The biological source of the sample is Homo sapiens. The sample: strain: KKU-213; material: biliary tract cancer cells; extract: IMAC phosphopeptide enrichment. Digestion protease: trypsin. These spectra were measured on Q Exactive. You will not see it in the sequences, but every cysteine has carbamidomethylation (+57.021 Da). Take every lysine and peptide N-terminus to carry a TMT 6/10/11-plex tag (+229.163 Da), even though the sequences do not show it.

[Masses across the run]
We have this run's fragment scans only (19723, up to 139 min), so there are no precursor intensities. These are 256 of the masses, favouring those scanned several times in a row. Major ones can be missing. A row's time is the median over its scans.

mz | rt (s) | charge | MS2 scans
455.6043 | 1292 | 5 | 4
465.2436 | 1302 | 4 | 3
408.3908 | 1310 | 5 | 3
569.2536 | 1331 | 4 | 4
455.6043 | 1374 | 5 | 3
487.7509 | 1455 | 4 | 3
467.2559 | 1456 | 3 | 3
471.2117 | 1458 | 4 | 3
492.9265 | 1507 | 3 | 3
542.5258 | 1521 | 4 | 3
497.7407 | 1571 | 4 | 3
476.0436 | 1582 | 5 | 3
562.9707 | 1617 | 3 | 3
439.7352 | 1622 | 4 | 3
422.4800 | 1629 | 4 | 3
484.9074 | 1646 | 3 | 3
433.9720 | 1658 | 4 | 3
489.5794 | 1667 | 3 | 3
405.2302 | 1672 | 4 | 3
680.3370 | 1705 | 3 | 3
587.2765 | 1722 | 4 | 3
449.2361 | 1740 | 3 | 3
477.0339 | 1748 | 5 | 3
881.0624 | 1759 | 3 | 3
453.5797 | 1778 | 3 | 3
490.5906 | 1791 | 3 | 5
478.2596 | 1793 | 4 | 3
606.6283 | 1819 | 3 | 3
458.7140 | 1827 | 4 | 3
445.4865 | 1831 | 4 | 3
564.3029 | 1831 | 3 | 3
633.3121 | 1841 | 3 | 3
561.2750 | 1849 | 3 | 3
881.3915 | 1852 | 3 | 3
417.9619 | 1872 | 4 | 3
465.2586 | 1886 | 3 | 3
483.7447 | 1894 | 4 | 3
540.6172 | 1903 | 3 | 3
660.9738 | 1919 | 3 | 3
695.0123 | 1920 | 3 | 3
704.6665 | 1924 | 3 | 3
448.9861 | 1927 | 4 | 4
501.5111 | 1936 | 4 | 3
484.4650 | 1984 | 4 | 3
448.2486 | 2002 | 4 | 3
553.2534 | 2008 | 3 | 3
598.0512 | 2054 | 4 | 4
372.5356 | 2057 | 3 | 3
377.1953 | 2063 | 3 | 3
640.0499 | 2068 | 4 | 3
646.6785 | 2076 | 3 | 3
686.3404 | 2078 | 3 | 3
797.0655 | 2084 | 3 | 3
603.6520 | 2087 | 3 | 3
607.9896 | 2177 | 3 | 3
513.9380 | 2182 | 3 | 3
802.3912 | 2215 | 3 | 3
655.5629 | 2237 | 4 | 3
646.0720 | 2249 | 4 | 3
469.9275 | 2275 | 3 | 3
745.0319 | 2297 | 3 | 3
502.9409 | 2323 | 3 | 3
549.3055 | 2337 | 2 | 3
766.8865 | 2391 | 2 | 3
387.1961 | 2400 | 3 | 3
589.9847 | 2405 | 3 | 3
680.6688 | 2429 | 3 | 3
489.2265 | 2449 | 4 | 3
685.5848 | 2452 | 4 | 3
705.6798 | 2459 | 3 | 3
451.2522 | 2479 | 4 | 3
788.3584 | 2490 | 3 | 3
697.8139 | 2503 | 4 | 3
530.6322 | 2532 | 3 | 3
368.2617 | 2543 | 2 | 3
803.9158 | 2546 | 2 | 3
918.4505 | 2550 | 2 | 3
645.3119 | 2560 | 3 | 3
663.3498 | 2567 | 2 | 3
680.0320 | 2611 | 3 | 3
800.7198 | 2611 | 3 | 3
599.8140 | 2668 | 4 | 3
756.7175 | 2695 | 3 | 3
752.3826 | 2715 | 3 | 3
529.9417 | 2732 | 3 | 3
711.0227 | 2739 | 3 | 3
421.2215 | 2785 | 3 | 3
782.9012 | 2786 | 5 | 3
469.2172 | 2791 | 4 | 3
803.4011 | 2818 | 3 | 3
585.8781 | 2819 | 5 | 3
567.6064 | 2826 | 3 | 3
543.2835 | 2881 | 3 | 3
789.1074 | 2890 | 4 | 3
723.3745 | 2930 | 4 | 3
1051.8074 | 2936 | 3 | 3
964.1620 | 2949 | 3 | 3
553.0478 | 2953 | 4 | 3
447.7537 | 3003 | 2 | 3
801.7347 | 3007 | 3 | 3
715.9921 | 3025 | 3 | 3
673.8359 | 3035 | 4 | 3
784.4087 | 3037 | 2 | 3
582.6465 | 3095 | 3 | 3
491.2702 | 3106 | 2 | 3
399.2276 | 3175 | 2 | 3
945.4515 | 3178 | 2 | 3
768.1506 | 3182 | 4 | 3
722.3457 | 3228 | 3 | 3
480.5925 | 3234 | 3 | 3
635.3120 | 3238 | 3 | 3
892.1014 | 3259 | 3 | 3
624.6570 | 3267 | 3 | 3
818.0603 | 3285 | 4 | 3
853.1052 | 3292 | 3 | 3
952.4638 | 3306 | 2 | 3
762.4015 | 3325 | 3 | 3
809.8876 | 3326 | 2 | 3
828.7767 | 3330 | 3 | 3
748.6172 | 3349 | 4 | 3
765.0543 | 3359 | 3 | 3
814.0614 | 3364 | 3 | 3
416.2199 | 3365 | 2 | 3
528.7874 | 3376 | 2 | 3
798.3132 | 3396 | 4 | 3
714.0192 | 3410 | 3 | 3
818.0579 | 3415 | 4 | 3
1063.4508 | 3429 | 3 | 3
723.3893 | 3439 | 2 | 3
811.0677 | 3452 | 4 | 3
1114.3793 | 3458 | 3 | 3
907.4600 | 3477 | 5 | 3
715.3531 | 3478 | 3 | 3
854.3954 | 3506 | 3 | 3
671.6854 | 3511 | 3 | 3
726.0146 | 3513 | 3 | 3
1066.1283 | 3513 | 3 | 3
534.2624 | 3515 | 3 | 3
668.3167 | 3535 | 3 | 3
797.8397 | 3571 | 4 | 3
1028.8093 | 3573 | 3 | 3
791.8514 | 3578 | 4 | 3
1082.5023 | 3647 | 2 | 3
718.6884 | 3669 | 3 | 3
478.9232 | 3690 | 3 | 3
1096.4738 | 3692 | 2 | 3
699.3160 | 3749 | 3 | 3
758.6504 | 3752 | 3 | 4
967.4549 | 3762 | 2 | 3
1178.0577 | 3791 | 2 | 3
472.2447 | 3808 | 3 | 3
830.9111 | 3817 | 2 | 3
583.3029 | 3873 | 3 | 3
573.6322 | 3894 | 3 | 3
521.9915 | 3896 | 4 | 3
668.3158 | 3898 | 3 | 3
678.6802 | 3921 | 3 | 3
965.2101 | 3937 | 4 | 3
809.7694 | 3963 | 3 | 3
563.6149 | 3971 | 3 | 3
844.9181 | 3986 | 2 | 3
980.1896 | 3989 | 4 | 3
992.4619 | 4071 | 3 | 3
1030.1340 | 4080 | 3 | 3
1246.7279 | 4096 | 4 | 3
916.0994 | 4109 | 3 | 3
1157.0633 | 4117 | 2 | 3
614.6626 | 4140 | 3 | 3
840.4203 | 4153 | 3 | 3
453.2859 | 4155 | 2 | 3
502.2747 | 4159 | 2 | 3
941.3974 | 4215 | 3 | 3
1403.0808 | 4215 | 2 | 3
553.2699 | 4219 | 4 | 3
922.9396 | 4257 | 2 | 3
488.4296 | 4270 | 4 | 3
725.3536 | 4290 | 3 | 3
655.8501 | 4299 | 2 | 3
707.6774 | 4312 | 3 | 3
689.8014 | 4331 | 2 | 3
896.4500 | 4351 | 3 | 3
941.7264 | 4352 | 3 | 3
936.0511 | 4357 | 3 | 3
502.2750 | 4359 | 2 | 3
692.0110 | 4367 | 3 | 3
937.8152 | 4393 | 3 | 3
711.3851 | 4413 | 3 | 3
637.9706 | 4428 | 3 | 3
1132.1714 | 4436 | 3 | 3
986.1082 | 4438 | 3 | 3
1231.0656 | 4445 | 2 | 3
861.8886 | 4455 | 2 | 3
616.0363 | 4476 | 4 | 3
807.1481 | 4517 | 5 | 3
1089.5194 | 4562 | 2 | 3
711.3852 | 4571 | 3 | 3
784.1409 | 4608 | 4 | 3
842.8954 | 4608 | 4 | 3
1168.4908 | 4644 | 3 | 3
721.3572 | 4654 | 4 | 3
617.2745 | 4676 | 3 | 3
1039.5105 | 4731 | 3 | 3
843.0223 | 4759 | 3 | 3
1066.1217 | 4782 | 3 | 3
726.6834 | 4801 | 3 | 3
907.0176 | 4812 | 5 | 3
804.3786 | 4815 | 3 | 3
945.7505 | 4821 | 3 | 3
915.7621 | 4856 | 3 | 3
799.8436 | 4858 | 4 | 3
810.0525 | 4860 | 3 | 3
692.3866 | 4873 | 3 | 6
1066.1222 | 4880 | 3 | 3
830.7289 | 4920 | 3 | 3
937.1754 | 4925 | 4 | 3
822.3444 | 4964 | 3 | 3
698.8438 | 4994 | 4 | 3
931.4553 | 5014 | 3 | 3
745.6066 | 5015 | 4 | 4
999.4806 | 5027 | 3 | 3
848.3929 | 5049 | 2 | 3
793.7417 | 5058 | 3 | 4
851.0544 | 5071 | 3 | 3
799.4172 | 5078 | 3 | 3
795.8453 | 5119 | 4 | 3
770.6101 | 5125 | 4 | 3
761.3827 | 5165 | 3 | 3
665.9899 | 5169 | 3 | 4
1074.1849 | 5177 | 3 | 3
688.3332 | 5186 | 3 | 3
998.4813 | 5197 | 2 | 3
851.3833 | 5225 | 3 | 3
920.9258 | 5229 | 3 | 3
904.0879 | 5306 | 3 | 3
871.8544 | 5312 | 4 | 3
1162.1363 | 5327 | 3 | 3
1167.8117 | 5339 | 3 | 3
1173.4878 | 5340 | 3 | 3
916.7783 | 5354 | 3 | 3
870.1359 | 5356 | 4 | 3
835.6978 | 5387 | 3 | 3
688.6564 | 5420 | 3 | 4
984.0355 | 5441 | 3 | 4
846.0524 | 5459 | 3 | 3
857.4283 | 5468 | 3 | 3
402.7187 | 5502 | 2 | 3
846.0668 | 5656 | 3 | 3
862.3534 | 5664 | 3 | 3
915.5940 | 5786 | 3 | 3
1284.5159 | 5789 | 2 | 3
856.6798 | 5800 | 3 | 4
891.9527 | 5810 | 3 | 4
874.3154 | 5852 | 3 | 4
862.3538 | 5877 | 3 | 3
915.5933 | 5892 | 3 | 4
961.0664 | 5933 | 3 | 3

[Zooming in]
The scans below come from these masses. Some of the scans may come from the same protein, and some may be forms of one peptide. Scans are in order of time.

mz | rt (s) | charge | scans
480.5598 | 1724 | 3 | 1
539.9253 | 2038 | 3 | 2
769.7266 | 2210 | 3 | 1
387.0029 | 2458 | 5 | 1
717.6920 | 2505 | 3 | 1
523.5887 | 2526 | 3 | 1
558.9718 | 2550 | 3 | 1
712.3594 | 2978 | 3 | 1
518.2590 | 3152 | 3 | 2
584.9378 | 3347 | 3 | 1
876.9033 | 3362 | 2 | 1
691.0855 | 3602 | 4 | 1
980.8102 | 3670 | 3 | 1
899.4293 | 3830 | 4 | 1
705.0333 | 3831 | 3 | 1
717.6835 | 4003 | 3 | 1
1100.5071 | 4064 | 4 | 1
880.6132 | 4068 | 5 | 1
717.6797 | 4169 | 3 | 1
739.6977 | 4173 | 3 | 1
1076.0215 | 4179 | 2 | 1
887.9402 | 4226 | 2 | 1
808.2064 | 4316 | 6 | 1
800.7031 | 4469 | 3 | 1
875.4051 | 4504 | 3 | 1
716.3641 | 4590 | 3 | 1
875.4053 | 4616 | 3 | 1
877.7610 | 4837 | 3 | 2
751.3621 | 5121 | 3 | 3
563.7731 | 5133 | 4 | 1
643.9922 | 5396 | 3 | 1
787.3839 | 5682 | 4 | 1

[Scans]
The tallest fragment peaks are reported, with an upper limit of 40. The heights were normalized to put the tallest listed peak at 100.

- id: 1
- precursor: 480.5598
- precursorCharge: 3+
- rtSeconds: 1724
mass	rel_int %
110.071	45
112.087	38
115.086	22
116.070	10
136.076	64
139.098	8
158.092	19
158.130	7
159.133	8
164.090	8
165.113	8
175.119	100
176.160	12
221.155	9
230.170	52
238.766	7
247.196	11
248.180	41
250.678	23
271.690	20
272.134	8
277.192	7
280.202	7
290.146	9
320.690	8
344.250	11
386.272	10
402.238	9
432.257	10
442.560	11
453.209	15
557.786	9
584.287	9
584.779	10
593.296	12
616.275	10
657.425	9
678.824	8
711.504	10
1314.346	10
Sequence: RRDS(+79.97)YYDR
Conf.: 0.98
Other candidates: nothing close
Fragment ions: 112.087 immonium R-NH3; 136.076 immonium Y; 158.092 y1-NH3; 175.119 y1; 230.170 tag ion; 271.690 b2 2+; 272.134 y2-H2O; 290.146 y2; 320.690 b3-NH3 2+; 386.272 b1; 453.209 y3; 584.287 b7-H3PO4 2+; 616.275 y4

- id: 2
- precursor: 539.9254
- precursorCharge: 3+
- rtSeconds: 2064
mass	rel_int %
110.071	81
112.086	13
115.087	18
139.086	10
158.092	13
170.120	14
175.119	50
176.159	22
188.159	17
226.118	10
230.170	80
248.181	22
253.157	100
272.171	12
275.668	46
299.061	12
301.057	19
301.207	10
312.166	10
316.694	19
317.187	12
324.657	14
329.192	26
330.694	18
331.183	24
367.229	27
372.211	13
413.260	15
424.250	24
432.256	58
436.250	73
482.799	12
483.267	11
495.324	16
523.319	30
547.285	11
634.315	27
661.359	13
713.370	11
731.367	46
Sequence: HGVHM(+15.99)MVAT(+79.97)PGR
Conf.: 0.90
Other candidates: HGVHMM(+15.99)VAT(+79.97)PGR (confidence 0.10)
Fragment ions, assuming the first: 110.071 immonium H; 112.086 immonium R-NH3; 158.092 y1-NH3; 175.119 y1; 230.170 tag ion; 253.157 b3-H2O 2+; 312.166 y3-NH3; 329.192 y3; 330.694 b4 2+; 367.229 b1; 424.250 b2; 483.267 y5-H3PO4; 495.324 a3; 523.319 b3; 713.370 y7-H3PO4

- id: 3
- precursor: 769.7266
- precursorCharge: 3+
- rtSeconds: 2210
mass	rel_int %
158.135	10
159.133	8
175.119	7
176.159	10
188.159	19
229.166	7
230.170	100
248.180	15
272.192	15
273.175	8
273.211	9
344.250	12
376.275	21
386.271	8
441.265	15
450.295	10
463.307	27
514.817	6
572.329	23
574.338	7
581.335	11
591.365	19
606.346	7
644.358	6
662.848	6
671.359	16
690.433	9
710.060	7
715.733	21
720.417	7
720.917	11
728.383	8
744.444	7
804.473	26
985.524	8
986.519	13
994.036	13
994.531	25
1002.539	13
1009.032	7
Sequence: RSKS(+79.97)EDM(+15.99)DNVQSK
Conf.: 0.55
Other candidates: RS(+79.97)KSEDM(+15.99)DNVQSK (confidence 0.45)
Fragment ions, assuming the first: 230.170 tag ion; 376.275 y1; 386.271 b1; 450.295 b4-H3PO4 2+; 463.307 y2; 514.817 b5-H3PO4 2+; 572.329 b6-H3PO4 2+; 574.338 y3-NH3; 591.365 y3; 690.433 y4; 804.473 y5; 1002.539 y7-CH4SO

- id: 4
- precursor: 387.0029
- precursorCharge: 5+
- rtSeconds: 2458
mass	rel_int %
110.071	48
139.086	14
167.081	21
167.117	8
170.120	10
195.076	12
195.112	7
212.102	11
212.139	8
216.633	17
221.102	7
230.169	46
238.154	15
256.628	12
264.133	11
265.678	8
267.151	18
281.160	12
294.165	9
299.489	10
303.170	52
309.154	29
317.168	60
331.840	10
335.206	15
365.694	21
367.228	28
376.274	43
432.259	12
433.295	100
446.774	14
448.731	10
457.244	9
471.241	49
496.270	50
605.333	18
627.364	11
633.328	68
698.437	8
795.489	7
Sequence: HEHPPNPPVS(+79.97)PGK
Conf.: 0.99
Other candidates: nothing close
Fragment ions: 110.071 immonium H; 167.117 internal PP-CO; 195.112 internal PP; 212.102 internal PN; 230.169 tag ion; 265.678 y3 2+; 309.154 internal PPN; 317.168 b3 2+; 365.694 b4 2+; 367.228 b1; 376.274 y1; 433.295 y2; 446.774 y7-H3PO4 2+; 471.241 b6 2+; 496.270 b2; 605.333 a3; 633.328 b3; 698.437 y5-H3PO4; 795.489 y6-H3PO4

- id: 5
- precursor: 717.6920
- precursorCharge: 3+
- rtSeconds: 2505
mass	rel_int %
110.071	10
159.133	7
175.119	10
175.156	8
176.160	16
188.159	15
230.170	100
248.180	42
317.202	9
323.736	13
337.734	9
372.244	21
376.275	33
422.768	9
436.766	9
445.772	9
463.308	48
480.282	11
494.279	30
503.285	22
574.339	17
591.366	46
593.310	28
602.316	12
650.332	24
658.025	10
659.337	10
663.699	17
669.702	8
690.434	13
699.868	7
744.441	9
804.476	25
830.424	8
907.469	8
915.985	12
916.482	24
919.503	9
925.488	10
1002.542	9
Sequence: SKS(+79.97)EDM(+15.99)DNVQSK
Conf.: 0.98
Other candidates: nothing close
Fragment ions: 230.170 tag ion; 317.202 b1; 337.734 b2 2+; 372.244 b3-H3PO4 2+; 376.275 y1; 436.766 b4-H3PO4 2+; 463.308 y2; 494.279 b5-H3PO4 2+; 574.339 y3-NH3; 591.366 y3; 690.434 y4; 804.476 y5; 919.503 y6; 1002.542 y7-CH4SO

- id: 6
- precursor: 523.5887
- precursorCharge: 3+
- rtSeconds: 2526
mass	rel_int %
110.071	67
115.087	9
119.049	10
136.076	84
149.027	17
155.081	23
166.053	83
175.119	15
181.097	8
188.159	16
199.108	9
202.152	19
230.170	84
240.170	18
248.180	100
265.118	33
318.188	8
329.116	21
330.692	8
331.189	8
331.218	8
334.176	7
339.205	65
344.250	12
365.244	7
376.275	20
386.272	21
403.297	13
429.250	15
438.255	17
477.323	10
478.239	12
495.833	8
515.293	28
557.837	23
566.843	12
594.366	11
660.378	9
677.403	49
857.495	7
Sequence: unassigned

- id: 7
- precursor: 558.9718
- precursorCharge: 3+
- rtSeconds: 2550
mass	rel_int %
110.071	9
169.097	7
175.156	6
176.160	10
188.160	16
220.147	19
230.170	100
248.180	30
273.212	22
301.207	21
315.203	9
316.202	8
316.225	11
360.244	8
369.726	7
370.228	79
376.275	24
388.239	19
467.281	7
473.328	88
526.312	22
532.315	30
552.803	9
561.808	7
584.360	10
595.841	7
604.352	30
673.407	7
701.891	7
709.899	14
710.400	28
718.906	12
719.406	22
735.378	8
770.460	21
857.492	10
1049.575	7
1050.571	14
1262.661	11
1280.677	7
Sequence: AS(+79.97)PPRSPAEPK
Conf.: 0.85
Other candidates: ASPPRS(+79.97)PAEPK (confidence 0.10)
Fragment ions, assuming the first: 169.097 internal PA; 230.170 tag ion; 273.212 a1; 301.207 b1; 370.228 b2-H3PO4; 376.275 y1; 467.281 b3-H3PO4; 473.328 y2; 526.312 precursor-H3PO4 3+; 552.803 b9-H3PO4 2+; 584.360 y3-H2O; 595.841 y9-NH3 2+; 604.352 y9 2+; 673.407 y4; 770.460 y5; 857.492 y6

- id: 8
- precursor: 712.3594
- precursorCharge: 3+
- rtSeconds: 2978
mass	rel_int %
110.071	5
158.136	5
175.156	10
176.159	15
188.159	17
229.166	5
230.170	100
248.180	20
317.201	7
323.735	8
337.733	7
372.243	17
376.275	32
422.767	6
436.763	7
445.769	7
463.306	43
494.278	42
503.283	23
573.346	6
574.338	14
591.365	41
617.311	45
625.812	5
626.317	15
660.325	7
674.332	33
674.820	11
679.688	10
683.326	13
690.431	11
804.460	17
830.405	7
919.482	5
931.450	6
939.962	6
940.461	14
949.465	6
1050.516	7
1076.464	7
Compared with scan 5, this peptide measures about 16.00 Da lighter. The peaks in common include that scan's b1, b2 2+, y1, y2, y3 and y4.
Sequence: SKS(+79.97)EDMDNVQSK
Conf.: 0.98
Other candidates: nothing close
Fragment ions: 230.170 tag ion; 317.201 b1; 337.733 b2 2+; 372.243 b3-H3PO4 2+; 376.275 y1; 436.763 b4-H3PO4 2+; 463.306 y2; 494.278 b5-H3PO4 2+; 574.338 y3-NH3; 591.365 y3; 617.311 b7-H3PO4 2+; 674.332 b8-H3PO4 2+; 690.431 y4

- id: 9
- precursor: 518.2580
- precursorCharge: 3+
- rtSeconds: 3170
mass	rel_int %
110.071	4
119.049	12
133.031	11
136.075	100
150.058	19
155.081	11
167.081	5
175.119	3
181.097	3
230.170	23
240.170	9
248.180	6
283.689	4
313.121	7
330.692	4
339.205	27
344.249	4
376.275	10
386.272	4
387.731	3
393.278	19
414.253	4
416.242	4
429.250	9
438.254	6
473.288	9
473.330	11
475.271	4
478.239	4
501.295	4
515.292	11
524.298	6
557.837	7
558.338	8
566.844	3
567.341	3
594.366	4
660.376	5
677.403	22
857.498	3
Sequence: RAHT(+79.97)PTPGIYM
Conf.: 0.35
Other candidates: nothing close
Fragment ions: 110.071 immonium H; 136.075 immonium Y; 150.058 y1; 155.081 internal PG; 230.170 tag ion; 313.121 y2; 339.205 b4-H3PO4 2+; 386.272 b1; 387.731 b5-H3PO4 2+; 438.254 b6-H3PO4 2+; 478.239 b6-H2O 2+; 515.292 b8-H3PO4 2+; 594.366 b3; 677.403 b4-H3PO4

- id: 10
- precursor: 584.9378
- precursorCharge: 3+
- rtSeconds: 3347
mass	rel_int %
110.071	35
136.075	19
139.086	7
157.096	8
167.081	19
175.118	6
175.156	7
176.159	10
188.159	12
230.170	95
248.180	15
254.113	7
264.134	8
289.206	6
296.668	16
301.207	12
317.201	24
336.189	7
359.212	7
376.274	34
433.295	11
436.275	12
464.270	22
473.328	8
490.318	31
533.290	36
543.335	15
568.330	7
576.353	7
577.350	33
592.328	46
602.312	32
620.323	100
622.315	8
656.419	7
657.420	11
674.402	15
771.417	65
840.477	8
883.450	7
Sequence: SFSS(+79.97)PPS(+79.97)PSNK
Conf.: 0.50
Other candidates: SFS(+79.97)SPPS(+79.97)PSNK (confidence 0.50)
Fragment ions, assuming the first: 230.170 tag ion; 289.206 a1; 317.201 b1; 376.274 y1; 436.275 a2; 464.270 b2; 490.318 y2; 533.290 b3-H2O; 577.350 y3; 620.323 b4-H3PO4; 674.402 y4; 840.477 y6-H3PO4

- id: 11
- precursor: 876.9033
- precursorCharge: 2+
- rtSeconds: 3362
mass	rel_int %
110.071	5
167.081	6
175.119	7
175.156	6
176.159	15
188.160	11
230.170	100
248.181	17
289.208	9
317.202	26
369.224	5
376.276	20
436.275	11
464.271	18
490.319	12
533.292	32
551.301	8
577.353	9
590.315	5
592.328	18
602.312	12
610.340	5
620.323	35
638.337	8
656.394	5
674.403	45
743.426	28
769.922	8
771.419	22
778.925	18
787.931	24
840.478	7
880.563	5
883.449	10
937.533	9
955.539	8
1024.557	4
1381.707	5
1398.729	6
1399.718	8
Sequence: SFSS(+79.97)PPS(+79.97)PSNK
Conf.: 0.80
Other candidates: SFS(+79.97)SPPS(+79.97)PSNK (confidence 0.15)
Fragment ions, assuming the first: 230.170 tag ion; 289.208 a1; 317.202 b1; 376.276 y1; 436.275 a2; 464.271 b2; 490.319 y2; 533.292 b3-H2O; 551.301 b3; 577.353 y3; 620.323 b4-H3PO4; 656.394 y4-H2O; 674.403 y4; 743.426 y5-H3PO4; 840.478 y6-H3PO4; 937.533 y7-H3PO4

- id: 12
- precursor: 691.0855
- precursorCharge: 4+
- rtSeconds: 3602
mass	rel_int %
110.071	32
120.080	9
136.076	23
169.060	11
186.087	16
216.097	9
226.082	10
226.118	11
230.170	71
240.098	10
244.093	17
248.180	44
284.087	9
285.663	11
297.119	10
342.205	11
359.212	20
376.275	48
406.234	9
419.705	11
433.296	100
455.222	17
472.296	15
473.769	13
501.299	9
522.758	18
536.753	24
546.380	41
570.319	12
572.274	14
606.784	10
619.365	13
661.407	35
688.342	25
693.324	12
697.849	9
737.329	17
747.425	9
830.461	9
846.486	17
Sequence: RDS(+79.97)LGAYASQDANEQGQDLGK
Conf.: 0.99
Other candidates: nothing close
Fragment ions: 136.076 immonium Y; 186.087 internal AN; 216.097 internal SQ; 230.170 tag ion; 244.093 internal QD; 285.663 b3-H3PO4 2+; 342.205 b4-H3PO4 2+; 376.275 y1; 406.234 b6-H3PO4 2+; 419.705 b5 2+; 433.296 y2; 455.222 b6 2+; 501.299 b2; 536.753 b7 2+; 546.380 y3; 570.319 b3-H3PO4; 572.274 b8 2+; 606.784 b9-H2O 2+; 661.407 y4; 688.342 b11-H3PO4 2+; 737.329 b11 2+; 846.486 y6

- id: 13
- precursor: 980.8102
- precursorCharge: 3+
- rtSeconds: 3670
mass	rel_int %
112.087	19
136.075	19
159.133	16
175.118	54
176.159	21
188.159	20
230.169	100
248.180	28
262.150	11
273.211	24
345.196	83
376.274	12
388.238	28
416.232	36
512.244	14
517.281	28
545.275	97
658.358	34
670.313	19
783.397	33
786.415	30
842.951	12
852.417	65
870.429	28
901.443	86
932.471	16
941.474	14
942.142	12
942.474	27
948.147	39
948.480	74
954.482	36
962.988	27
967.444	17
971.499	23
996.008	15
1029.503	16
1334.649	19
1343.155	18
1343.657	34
Sequence: DAELQDQEFGKRDS(+79.97)LGTYSSR
Conf.: 0.98
Other candidates: nothing close
Fragment ions: 112.087 immonium R-NH3; 136.075 immonium Y; 175.118 y1; 230.169 tag ion; 262.150 y2; 345.196 b1; 388.238 a2; 416.232 b2; 512.244 y4; 517.281 a3; 545.275 b3; 658.358 b4; 670.313 y6; 783.397 y7; 786.415 b5; 842.951 y13-H3PO4 2+; 852.417 y8-H3PO4; 901.443 b6; 948.147 precursor-H3PO4 3+; 948.480 precursor-H3PO4 3+ M+1; 967.444 y9-H3PO4; 971.499 y15-H3PO4 2+; 996.008 b13 2+; 1029.503 b7

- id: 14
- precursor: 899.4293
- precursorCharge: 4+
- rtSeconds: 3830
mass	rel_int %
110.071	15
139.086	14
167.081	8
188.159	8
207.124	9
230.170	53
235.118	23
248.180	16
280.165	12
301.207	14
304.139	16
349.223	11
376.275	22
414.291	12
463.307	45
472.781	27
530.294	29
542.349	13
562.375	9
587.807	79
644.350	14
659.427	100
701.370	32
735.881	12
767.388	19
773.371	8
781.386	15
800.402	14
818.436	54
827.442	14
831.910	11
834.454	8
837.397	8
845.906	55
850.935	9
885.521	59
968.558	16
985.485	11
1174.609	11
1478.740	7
Sequence: NKQDDDLNCEPLS(+79.97)PHNIT(+79.97)PEPVSK
Conf.: 0.90
Other candidates: nothing close
Fragment ions: 110.071 immonium H; 207.124 internal PH-CO; 230.170 tag ion; 235.118 internal PH; 376.275 y1; 463.307 y2; 472.781 b4 2+; 530.294 b5 2+; 562.375 y3; 587.807 b6 2+; 644.350 b7 2+; 659.427 y4; 701.370 b8 2+; 781.386 b9 2+; 837.397 b10-NH3 2+; 845.906 b10 2+; 885.521 y6; 968.558 y7-H3PO4; 985.485 b13-H3PO4 2+; 1174.609 b6

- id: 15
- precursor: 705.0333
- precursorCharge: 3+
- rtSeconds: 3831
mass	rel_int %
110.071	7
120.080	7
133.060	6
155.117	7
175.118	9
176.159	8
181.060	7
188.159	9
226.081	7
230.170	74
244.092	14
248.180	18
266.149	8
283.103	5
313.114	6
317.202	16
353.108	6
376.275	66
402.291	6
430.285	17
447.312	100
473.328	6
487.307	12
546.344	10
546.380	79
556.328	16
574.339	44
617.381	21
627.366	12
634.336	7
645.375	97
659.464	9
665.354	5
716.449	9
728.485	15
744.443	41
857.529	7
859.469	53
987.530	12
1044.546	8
Sequence: SIGSAVDQGNES(+79.97)IVAK
Conf.: 0.99
Other candidates: nothing close
Fragment ions: 230.170 tag ion; 244.092 internal DQ; 317.202 b1; 376.275 y1; 402.291 a2; 430.285 b2; 447.312 y2; 487.307 b3; 546.344 a4; 546.380 y3; 556.328 b4-H2O; 574.339 b4; 617.381 a5; 627.366 b5-H2O; 645.375 b5; 659.464 y4; 716.449 a6; 728.485 y5-H3PO4; 744.443 b6; 857.529 y6-H3PO4; 859.469 b7; 987.530 b8; 1044.546 b9

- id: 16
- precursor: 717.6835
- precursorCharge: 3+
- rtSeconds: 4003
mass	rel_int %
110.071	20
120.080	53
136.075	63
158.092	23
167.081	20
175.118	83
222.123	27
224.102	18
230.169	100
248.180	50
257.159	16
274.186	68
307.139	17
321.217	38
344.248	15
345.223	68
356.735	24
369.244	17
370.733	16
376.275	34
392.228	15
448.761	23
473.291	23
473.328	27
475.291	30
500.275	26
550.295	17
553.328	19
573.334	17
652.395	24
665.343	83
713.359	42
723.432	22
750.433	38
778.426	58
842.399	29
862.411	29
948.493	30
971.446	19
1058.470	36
Sequence: RPSVAS(+79.97)SVSEEYFEVR
Conf.: 0.60
Other candidates: RPSVASS(+79.97)VSEEYFEVR (confidence 0.40)
Fragment ions, assuming the first: 120.080 immonium F; 136.075 immonium Y; 158.092 y1-NH3; 175.118 y1; 230.169 tag ion; 257.159 y2-NH3; 274.186 y2; 370.733 b5 2+; 448.761 b7-H3PO4 2+; 550.295 y4; 553.328 b3-NH3; 652.395 b4-NH3; 713.359 y5; 723.432 b5-NH3; 842.399 y6; 971.446 y7; 1058.470 y8

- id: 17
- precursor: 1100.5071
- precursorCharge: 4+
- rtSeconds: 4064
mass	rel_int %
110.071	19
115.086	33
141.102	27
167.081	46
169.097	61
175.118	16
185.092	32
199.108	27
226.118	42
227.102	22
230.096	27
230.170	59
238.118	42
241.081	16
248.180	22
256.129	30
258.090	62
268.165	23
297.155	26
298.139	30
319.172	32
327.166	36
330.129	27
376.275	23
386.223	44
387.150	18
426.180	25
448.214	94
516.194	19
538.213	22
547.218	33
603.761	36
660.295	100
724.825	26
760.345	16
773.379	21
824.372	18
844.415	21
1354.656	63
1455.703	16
Sequence: SS(+79.97)PCHSQLLEAQTPEASQASPCPAVTPSAPSAALPDEGSR picked at isotope +1
Conf.: 0.70
Other candidates: S(+79.97)SPCHSQLLEAQTPEASQASPCPAVTPSAPSAALPDEGSR picked at isotope +1 (confidence 0.15)
Fragment ions, assuming the first: 110.071 immonium H; 141.102 internal PA-CO; 167.081 internal SP-H2O; 169.097 internal PA; 175.118 y1; 185.092 internal SP; 199.108 internal TP; 227.102 internal PE; 230.096 internal PC-CO; 230.170 tag ion; 238.118 internal ASP-H2O; 256.129 internal ASP; 258.090 internal PC; 268.165 internal PAV; 298.139 internal PEA; 319.172 y3; 327.166 internal QTP; 386.223 b2-H3PO4; 426.180 internal PCPA; 448.214 y4; 538.213 b7-H2O 2+; 547.218 b7 2+; 603.761 b8 2+; 660.295 y6; 724.825 b10 2+; 760.345 b11 2+; 773.379 y7; 824.372 b12 2+; 844.415 y8; 1354.656 y14; 1455.703 y15

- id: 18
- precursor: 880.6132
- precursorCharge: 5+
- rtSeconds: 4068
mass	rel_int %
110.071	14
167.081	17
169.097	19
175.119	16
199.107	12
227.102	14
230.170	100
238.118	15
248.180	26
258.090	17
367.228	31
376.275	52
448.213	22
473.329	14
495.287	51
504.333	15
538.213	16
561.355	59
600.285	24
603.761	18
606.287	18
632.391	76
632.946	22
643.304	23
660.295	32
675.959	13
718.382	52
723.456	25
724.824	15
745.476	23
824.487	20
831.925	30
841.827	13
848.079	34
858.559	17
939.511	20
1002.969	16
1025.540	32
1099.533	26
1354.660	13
Sequence: SS(+79.97)PCHSQLLEAQTPEASQASPCPAVTPSAPSAALPDEGSR picked at isotope +1
Conf.: 0.50
Other candidates: S(+79.97)SPCHSQLLEAQTPEASQASPCPAVTPSAPSAALPDEGSR picked at isotope +1 (confidence 0.05)
Fragment ions, assuming the first: 110.071 immonium H; 175.119 y1; 230.170 tag ion; 448.213 y4; 538.213 b7-H2O 2+; 603.761 b8 2+; 643.304 b4-H3PO4; 660.295 y6; 724.824 b10 2+; 1099.533 y11; 1354.660 y14

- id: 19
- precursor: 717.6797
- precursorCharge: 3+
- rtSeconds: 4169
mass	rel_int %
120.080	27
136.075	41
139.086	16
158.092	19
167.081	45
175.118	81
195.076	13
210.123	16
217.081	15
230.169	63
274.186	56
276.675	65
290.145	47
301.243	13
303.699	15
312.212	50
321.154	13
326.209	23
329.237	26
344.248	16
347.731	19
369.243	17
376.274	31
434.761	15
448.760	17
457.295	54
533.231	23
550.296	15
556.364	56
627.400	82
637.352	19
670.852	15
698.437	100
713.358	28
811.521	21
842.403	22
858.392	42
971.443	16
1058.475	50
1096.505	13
Sequence: RPS(+79.97)VASSVSEEYFEVR
Conf.: 0.98
Other candidates: nothing close
Fragment ions: 120.080 immonium F; 136.075 immonium Y; 158.092 y1-NH3; 175.118 y1; 230.169 tag ion; 274.186 y2; 276.675 b3-H3PO4 2+; 326.209 b4-H3PO4 2+; 448.760 b7-H3PO4 2+; 550.296 y4; 670.852 b11-H3PO4 2+; 713.358 y5; 842.403 y6; 971.443 y7; 1058.475 y8

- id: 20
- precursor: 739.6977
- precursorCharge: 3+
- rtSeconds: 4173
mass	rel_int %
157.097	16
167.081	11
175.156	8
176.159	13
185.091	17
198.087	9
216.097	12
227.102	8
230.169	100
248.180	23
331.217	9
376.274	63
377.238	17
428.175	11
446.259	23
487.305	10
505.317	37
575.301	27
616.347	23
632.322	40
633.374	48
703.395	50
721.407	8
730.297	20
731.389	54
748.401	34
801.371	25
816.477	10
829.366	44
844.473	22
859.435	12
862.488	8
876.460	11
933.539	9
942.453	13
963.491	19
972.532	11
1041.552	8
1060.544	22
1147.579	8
Sequence: FS(+79.97)EGVLQSPSQDQEK
Conf.: 0.99
Other candidates: nothing close
Fragment ions: 157.097 internal GV; 167.081 internal SP-H2O; 185.091 internal SP; 198.087 internal QS-H2O; 216.097 internal QS; 230.169 tag ion; 376.274 y1; 377.238 b1; 428.175 internal PSQD; 446.259 b2-H3PO4; 487.305 y2-H2O; 505.317 y2; 575.301 b3-H3PO4; 616.347 y3-NH3; 632.322 b4-H3PO4; 633.374 y3; 730.297 b4; 731.389 b5-H3PO4; 748.401 y4; 801.371 a5; 829.366 b5; 844.473 b6-H3PO4; 859.435 y5-NH3; 876.460 y5; 942.453 b6; 963.491 y6; 972.532 b7-H3PO4; 1060.544 y7; 1147.579 y8

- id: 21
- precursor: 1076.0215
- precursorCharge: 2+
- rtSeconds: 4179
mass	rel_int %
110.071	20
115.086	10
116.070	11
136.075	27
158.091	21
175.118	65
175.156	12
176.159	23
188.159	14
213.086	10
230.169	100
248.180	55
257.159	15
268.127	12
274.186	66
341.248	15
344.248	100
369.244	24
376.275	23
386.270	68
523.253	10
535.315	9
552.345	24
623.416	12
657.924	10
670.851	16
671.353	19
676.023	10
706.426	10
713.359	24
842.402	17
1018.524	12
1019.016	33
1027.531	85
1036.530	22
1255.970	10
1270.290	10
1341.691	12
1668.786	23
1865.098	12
Sequence: RPS(+79.97)VASSVSEEYFEVR
Conf.: 0.50
Other candidates: RPSVAS(+79.97)SVSEEYFEVR (confidence 0.15); RPSVASS(+79.97)VSEEYFEVR (confidence 0.15); RPSVASSVS(+79.97)EEYFEVR (confidence 0.10)
Fragment ions, assuming the first: 136.075 immonium Y; 158.091 y1-NH3; 175.118 y1; 230.169 tag ion; 257.159 y2-NH3; 274.186 y2; 386.270 b1; 552.345 b3-H3PO4; 670.851 b11-H3PO4 2+; 671.353 b11-H3PO4 2+ M+1; 713.359 y5; 842.402 y6

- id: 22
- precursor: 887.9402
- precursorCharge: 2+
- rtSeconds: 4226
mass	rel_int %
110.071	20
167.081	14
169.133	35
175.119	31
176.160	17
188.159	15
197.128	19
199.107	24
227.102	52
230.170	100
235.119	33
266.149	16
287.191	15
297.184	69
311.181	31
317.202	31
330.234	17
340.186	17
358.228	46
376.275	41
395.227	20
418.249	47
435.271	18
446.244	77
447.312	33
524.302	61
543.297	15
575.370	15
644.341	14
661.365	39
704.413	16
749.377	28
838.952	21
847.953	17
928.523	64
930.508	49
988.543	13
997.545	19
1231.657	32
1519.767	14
Sequence: SEPHS(+79.97)PGIPEIFR
Conf.: 0.99
Other candidates: nothing close
Fragment ions: 110.071 immonium H; 175.119 y1; 230.170 tag ion; 317.202 b1; 340.186 internal IPE; 418.249 a2; 435.271 y3; 446.244 b2; 543.297 b3; 644.341 y5-NH3; 661.365 y5; 749.377 b5-H3PO4; 838.952 precursor-H3PO4 2+; 928.523 y8; 997.545 y9-H3PO4; 1231.657 y11-H3PO4

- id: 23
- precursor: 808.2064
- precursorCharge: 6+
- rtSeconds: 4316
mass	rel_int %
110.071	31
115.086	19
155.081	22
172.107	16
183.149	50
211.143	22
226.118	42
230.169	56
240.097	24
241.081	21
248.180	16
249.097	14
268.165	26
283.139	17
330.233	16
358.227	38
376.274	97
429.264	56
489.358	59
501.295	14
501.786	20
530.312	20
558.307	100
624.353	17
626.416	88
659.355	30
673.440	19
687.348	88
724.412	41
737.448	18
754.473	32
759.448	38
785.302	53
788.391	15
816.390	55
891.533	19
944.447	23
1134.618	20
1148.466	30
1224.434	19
Sequence: GAAEEEQQDS(+79.97)GSEPRGDEDDIPLGPQS(+79.97)NVSLLDQHQHLK
Conf.: 0.35
Other candidates: GAAEEEQQDS(+79.97)GS(+79.97)EPRGDEDDIPLGPQSNVSLLDQHQHLK (confidence 0.25); GAAEEEQQDSGS(+79.97)EPRGDEDDIPLGPQS(+79.97)NVSLLDQHQHLK (confidence 0.20)
Fragment ions, assuming the first: 110.071 immonium H; 155.081 internal GP; 183.149 internal IP-CO; 211.143 internal IP; 226.118 internal PQ; 230.169 tag ion; 268.165 internal PLG; 283.139 internal GPQ; 330.233 a2; 358.227 b2; 376.274 y1; 429.264 b3; 489.358 y2; 501.786 y6-NH3 2+; 530.312 a4; 558.307 b4; 624.353 y8 2+; 626.416 y3; 659.355 a5; 687.348 b5; 724.412 y10 2+; 737.448 y4-NH3; 754.473 y4; 788.391 a6; 816.390 b6; 891.533 y5; 944.447 b7; 1134.618 y7

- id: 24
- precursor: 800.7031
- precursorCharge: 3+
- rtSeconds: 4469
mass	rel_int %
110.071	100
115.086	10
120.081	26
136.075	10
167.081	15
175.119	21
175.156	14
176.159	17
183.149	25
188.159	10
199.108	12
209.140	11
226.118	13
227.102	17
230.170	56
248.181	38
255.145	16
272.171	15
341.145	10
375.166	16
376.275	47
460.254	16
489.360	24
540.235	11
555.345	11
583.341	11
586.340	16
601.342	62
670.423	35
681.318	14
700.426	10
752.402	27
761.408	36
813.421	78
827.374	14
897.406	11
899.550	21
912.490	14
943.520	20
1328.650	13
Sequence: GS(+79.97)GGLFS(+79.97)PSTAHVPDGALGQR
Conf.: 0.80
Other candidates: GS(+79.97)GGLFSPST(+79.97)AHVPDGALGQR (confidence 0.05)
Fragment ions, assuming the first: 110.071 immonium H; 120.081 immonium F; 175.119 y1; 230.170 tag ion; 341.145 internal PDGA; 583.341 b5-H3PO4; 601.342 y6; 681.318 b5; 813.421 y8; 897.406 b7-H3PO4; 912.490 y9

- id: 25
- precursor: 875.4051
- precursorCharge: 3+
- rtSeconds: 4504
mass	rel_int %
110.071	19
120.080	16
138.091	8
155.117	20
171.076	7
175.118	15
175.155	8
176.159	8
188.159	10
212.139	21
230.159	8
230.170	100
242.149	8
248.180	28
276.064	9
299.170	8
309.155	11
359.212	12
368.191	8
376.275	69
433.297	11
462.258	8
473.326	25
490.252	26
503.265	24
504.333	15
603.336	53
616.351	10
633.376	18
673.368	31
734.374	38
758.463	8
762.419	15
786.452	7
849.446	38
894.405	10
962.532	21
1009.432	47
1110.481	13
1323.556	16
Sequence: EMLMCDTSGS(+79.97)IQLSEEQK
Conf.: 0.55
Other candidates: EMLMCDTS(+79.97)GSIQLSEEQK (confidence 0.40)
Fragment ions, assuming the first: 230.170 tag ion; 242.149 internal IQ; 276.064 internal CD; 359.212 b1; 376.275 y1; 462.258 a2; 490.252 b2; 504.333 y2; 603.336 b3; 616.351 y3-NH3; 633.376 y3; 734.374 b4; 762.419 y4; 849.446 y5; 894.405 b5; 962.532 y6; 1009.432 b6; 1110.481 b7; 1323.556 b10-H3PO4

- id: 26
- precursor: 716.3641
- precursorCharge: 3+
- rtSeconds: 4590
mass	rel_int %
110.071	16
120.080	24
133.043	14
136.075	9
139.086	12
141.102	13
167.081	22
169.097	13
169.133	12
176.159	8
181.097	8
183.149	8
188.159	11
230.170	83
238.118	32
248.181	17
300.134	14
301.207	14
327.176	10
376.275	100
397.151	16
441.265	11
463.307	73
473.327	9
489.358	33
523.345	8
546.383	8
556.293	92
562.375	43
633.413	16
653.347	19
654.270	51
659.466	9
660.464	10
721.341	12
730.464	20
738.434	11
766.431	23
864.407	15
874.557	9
Sequence: AAS(+79.97)DPLLSSVS(+79.97)PAVSK
Conf.: 0.65
Other candidates: AAS(+79.97)DPLLS(+79.97)SVSPAVSK (confidence 0.15); AAS(+79.97)DPLLSS(+79.97)VSPAVSK (confidence 0.15)
Fragment ions, assuming the first: 141.102 internal PA-CO; 169.097 internal PA; 230.170 tag ion; 301.207 b1; 376.275 y1; 441.265 b3-H3PO4; 463.307 y2; 556.293 b4-H3PO4; 562.375 y3; 633.413 y4; 653.347 b5-H3PO4; 654.270 b4; 730.464 y5; 766.431 b6-H3PO4; 864.407 b6

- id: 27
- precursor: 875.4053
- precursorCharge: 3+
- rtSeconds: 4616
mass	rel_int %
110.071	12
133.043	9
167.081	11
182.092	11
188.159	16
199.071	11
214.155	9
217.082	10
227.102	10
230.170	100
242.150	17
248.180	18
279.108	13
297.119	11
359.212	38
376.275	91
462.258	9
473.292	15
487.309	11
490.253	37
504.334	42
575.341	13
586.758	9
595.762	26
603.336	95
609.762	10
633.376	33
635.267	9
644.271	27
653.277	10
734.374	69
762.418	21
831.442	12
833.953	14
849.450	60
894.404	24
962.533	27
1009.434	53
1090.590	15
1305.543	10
Sequence: EMLMCDTS(+79.97)GSIQLSEEQK
Conf.: 0.50
Other candidates: EMLMCDTSGS(+79.97)IQLSEEQK (confidence 0.30); EMLMCDT(+79.97)SGSIQLSEEQK (confidence 0.15)
Fragment ions, assuming the first: 133.043 immonium C(cam); 199.071 internal DT-H2O; 214.155 internal IQ-CO; 217.082 internal DT; 230.170 tag ion; 242.150 internal IQ; 359.212 b1; 376.275 y1; 462.258 a2; 487.309 y2-NH3; 490.253 b2; 504.334 y2; 575.341 a3; 603.336 b3; 633.376 y3; 734.374 b4; 762.418 y4; 831.442 y5-H2O; 849.450 y5; 894.404 b5; 962.533 y6; 1009.434 b6; 1090.590 y7

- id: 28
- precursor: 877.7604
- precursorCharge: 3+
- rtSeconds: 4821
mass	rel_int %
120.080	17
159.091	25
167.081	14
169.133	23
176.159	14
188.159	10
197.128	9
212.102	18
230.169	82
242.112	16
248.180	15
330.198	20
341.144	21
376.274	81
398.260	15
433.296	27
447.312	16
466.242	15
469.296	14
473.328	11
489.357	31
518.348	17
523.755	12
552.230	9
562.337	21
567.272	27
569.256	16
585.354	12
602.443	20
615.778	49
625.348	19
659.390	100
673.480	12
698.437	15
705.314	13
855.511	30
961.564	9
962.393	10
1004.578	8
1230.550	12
Sequence: RGTGQSDDS(+79.97)DIWDDTALIK
Conf.: 0.90
Other candidates: nothing close
Fragment ions: 159.091 immonium W; 230.169 tag ion; 376.274 y1; 466.242 b7 2+; 489.357 y2; 523.755 b8 2+; 602.443 y3; 615.778 b10-H3PO4 2+; 673.480 y4; 1004.578 y7; 1230.550 b10-H3PO4

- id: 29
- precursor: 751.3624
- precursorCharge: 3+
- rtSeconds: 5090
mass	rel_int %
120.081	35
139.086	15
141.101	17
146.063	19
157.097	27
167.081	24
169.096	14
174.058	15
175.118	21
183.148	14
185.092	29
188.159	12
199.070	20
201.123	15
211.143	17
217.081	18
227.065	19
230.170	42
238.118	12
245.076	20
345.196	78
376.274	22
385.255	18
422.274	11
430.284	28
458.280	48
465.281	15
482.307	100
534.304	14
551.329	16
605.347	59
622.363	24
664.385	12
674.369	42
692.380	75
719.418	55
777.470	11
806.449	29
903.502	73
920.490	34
Sequence: DLFSLDSEDPSPAS(+79.97)PPLR
Conf.: 0.99
Other candidates: nothing close
Fragment ions: 120.081 immonium F; 141.101 internal PA-CO; 157.097 internal PS-CO; 167.081 internal PS-H2O; 169.096 internal PA; 175.118 y1; 183.148 internal PL-CO; 185.092 internal PS; 199.070 internal SE-H2O; 201.123 internal SL; 211.143 internal PL; 217.081 internal SE; 227.065 internal ED-H2O; 230.170 tag ion; 245.076 internal ED; 345.196 b1; 385.255 y3; 430.284 a2; 458.280 b2; 465.281 y4-NH3; 482.307 y4; 551.329 y5-H3PO4; 605.347 b3; 622.363 y6-H3PO4; 664.385 a4; 674.369 b4-H2O; 692.380 b4; 719.418 y7-H3PO4; 806.449 y8-H3PO4; 903.502 y9-H3PO4; 920.490 b6

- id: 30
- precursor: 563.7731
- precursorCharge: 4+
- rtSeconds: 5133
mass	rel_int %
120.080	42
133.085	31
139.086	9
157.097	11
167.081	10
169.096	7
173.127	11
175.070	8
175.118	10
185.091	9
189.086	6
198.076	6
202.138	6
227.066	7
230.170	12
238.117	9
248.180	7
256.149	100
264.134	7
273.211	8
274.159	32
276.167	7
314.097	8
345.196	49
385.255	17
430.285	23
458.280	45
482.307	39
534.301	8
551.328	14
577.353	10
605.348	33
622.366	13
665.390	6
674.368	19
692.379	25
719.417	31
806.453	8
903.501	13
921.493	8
Same neutral mass as scan 29, in a different charge state. The peaks in common include that scan's b1, b2, b3, b4, y1, y3 and y4.
Sequence: DLFSLDSEDPSPAS(+79.97)PPLR
Conf.: 0.99
Other candidates: nothing close
Fragment ions: 120.080 immonium F; 157.097 internal PS-CO; 167.081 internal PS-H2O; 169.096 internal PA; 175.118 y1; 185.091 internal PS; 230.170 tag ion; 276.167 y5-H3PO4 2+; 345.196 b1; 385.255 y3; 430.285 a2; 458.280 b2; 482.307 y4; 551.328 y5-H3PO4; 577.353 a3; 605.348 b3; 622.366 y6-H3PO4; 674.368 b4-H2O; 692.379 b4; 719.417 y7-H3PO4; 806.453 y8-H3PO4; 903.501 y9-H3PO4

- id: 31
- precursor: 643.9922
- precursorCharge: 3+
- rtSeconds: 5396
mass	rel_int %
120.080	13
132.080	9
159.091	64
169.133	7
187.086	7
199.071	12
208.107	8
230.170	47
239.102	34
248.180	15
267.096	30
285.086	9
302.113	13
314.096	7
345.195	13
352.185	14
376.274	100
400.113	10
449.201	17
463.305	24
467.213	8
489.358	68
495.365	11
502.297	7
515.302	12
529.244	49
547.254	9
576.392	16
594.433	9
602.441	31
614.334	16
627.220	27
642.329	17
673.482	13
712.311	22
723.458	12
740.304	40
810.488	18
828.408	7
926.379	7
Against scan 28, this peptide measures about 701.30 Da lighter. The peaks in common include that scan's y1, y2, y3 and y4.
Sequence: DS(+79.97)DIWDDTALIK
Conf.: 0.99
Other candidates: nothing close
Fragment ions: 159.091 immonium W; 230.170 tag ion; 302.113 internal WD; 345.195 b1; 376.274 y1; 489.358 y2; 529.244 b3-H3PO4; 602.441 y3; 627.220 b3; 642.329 b4-H3PO4; 673.482 y4; 712.311 a4; 740.304 b4; 828.408 b5-H3PO4; 926.379 b5

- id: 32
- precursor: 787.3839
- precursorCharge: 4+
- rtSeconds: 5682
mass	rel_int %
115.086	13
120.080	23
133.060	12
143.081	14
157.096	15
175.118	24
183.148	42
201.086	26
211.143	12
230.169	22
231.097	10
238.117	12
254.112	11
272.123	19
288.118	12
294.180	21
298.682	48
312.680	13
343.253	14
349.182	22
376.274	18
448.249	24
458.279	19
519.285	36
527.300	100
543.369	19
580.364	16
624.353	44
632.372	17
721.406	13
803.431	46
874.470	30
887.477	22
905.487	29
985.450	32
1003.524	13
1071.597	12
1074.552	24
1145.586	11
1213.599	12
Sequence: LDS(+79.97)PPPSPITEASEAAEAAEAGNLAVSSR
Conf.: 0.99
Other candidates: nothing close
Fragment ions: 115.086 internal AA-CO; 143.081 internal AA; 175.118 y1; 183.148 internal PI-CO; 201.086 internal EA; 211.143 internal PI; 230.169 tag ion; 231.097 internal TE; 254.112 internal EAA-H2O; 272.123 internal EAA; 288.118 internal EAS; 343.253 b1; 349.182 y3; 448.249 y4; 458.279 b2; 519.285 y5; 527.300 b3-H3PO4; 624.353 b4-H3PO4; 632.372 y6; 721.406 b5-H3PO4; 803.431 y8; 874.470 y9; 905.487 b7-H3PO4; 985.450 b7-H2O; 1074.552 y11; 1145.586 y12; 1213.599 b9

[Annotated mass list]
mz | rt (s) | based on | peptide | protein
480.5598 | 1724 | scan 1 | RRDS(+79.97)YYDR | TRA2A
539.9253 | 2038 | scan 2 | HGVHM(+15.99)MVAT(+79.97)PGR (site uncertain) | DDX41
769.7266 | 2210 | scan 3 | RSKS(+79.97)EDM(+15.99)DNVQSK (site uncertain) | ATF7IP
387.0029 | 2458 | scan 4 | HEHPPNPPVS(+79.97)PGK | ATF7IP
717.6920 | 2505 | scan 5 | SKS(+79.97)EDM(+15.99)DNVQSK | ATF7IP
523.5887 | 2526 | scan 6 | unknown | -
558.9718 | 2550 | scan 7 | AS(+79.97)PPRSPAEPK (site uncertain) | C6orf132
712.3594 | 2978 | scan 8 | SKS(+79.97)EDMDNVQSK | ATF7IP
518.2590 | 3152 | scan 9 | RAHT(+79.97)PTPGIYM (only a guess) | TRA2A, if the peptide is right
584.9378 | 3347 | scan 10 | SFSS(+79.97)PPS(+79.97)PSNK (site uncertain) | C6orf132
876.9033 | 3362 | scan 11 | SFSS(+79.97)PPS(+79.97)PSNK (site uncertain) | C6orf132
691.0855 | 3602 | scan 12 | RDS(+79.97)LGAYASQDANEQGQDLGK | TNKS1BP1
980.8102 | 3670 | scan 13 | DAELQDQEFGKRDS(+79.97)LGTYSSR | TNKS1BP1
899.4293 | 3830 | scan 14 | NKQDDDLNCEPLS(+79.97)PHNIT(+79.97)PEPVSK | ATF7IP
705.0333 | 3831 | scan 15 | SIGSAVDQGNES(+79.97)IVAK | RACGAP1
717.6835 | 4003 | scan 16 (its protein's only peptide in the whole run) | RPSVAS(+79.97)SVSEEYFEVR (site uncertain) | FAM83G (rests on one peptide)
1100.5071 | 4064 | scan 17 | SS(+79.97)PCHSQLLEAQTPEASQASPCPAVTPSAPSAALPDEGSR picked at isotope +1 (site uncertain) | TNKS1BP1
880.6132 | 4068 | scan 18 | SS(+79.97)PCHSQLLEAQTPEASQASPCPAVTPSAPSAALPDEGSR picked at isotope +1 (uncertain) | TNKS1BP1, if the peptide is right
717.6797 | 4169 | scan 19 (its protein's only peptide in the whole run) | RPS(+79.97)VASSVSEEYFEVR | FAM83G (rests on one peptide)
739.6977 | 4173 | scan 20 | FS(+79.97)EGVLQSPSQDQEK | TNKS1BP1
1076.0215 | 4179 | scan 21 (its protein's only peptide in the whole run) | RPS(+79.97)VASSVSEEYFEVR (site uncertain) | FAM83G (rests on one peptide)
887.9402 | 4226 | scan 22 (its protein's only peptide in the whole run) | SEPHS(+79.97)PGIPEIFR | ZNF280C (rests on one peptide)
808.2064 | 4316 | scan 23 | GAAEEEQQDS(+79.97)GSEPRGDEDDIPLGPQS(+79.97)NVSLLDQHQHLK (only a guess) | DDX41, if the peptide is right
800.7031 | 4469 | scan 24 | GS(+79.97)GGLFS(+79.97)PSTAHVPDGALGQR (site uncertain) | TNKS1BP1
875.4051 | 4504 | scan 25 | EMLMCDTSGS(+79.97)IQLSEEQK (site uncertain) | RACGAP1
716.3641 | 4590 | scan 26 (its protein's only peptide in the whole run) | AAS(+79.97)DPLLSSVS(+79.97)PAVSK (site uncertain) | TFE3 (rests on one peptide)
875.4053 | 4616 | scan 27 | EMLMCDTS(+79.97)GSIQLSEEQK (site uncertain) | RACGAP1
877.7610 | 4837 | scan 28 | RGTGQSDDS(+79.97)DIWDDTALIK | SMN1
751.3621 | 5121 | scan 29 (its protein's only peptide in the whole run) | DLFSLDSEDPSPAS(+79.97)PPLR | PAGR1 (rests on one peptide)
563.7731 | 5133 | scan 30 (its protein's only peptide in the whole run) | DLFSLDSEDPSPAS(+79.97)PPLR | PAGR1 (rests on one peptide)
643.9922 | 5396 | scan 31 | DS(+79.97)DIWDDTALIK | SMN1
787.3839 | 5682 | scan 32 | LDS(+79.97)PPPSPITEASEAAEAAEAGNLAVSSR | TNKS1BP1

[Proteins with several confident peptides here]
- Scans 3, 4, 5, 8 and 14: 4 peptides of Activating transcription factor 7-interacting protein 1 (ATF7IP, Q6VMQ6). These scans cover residues 101-124, 556-568 and 664-676 of its 1270 residues.
- Scans 7, 10 and 11: 2 peptides of Uncharacterized protein C6orf132 (C6orf132, Q5T0Z8). These scans cover residues 274-284 and 963-973 of its 1188 residues.
- Scans 12, 13, 17, 20, 24 and 32: 6 peptides of 182 kDa tankyrase-1-binding protein (TNKS1BP1, Q9C0C2). These scans cover residues 310-349, 428-442, 492-520, 859-879, 891-911 and 1023-1043 of its 1729 residues. Scan 18 may belong here too.
- Scans 15, 25 and 27: 2 peptides of Rac GTPase-activating protein 1 (RACGAP1, Q9H0H5). These scans cover residues 105-122 and 203-218 of its 632 residues.
- Scans 28 and 31: 2 peptides of Survival motor neuron protein (SMN1, Q16637). These scans cover residues 23-41 of its 294 residues.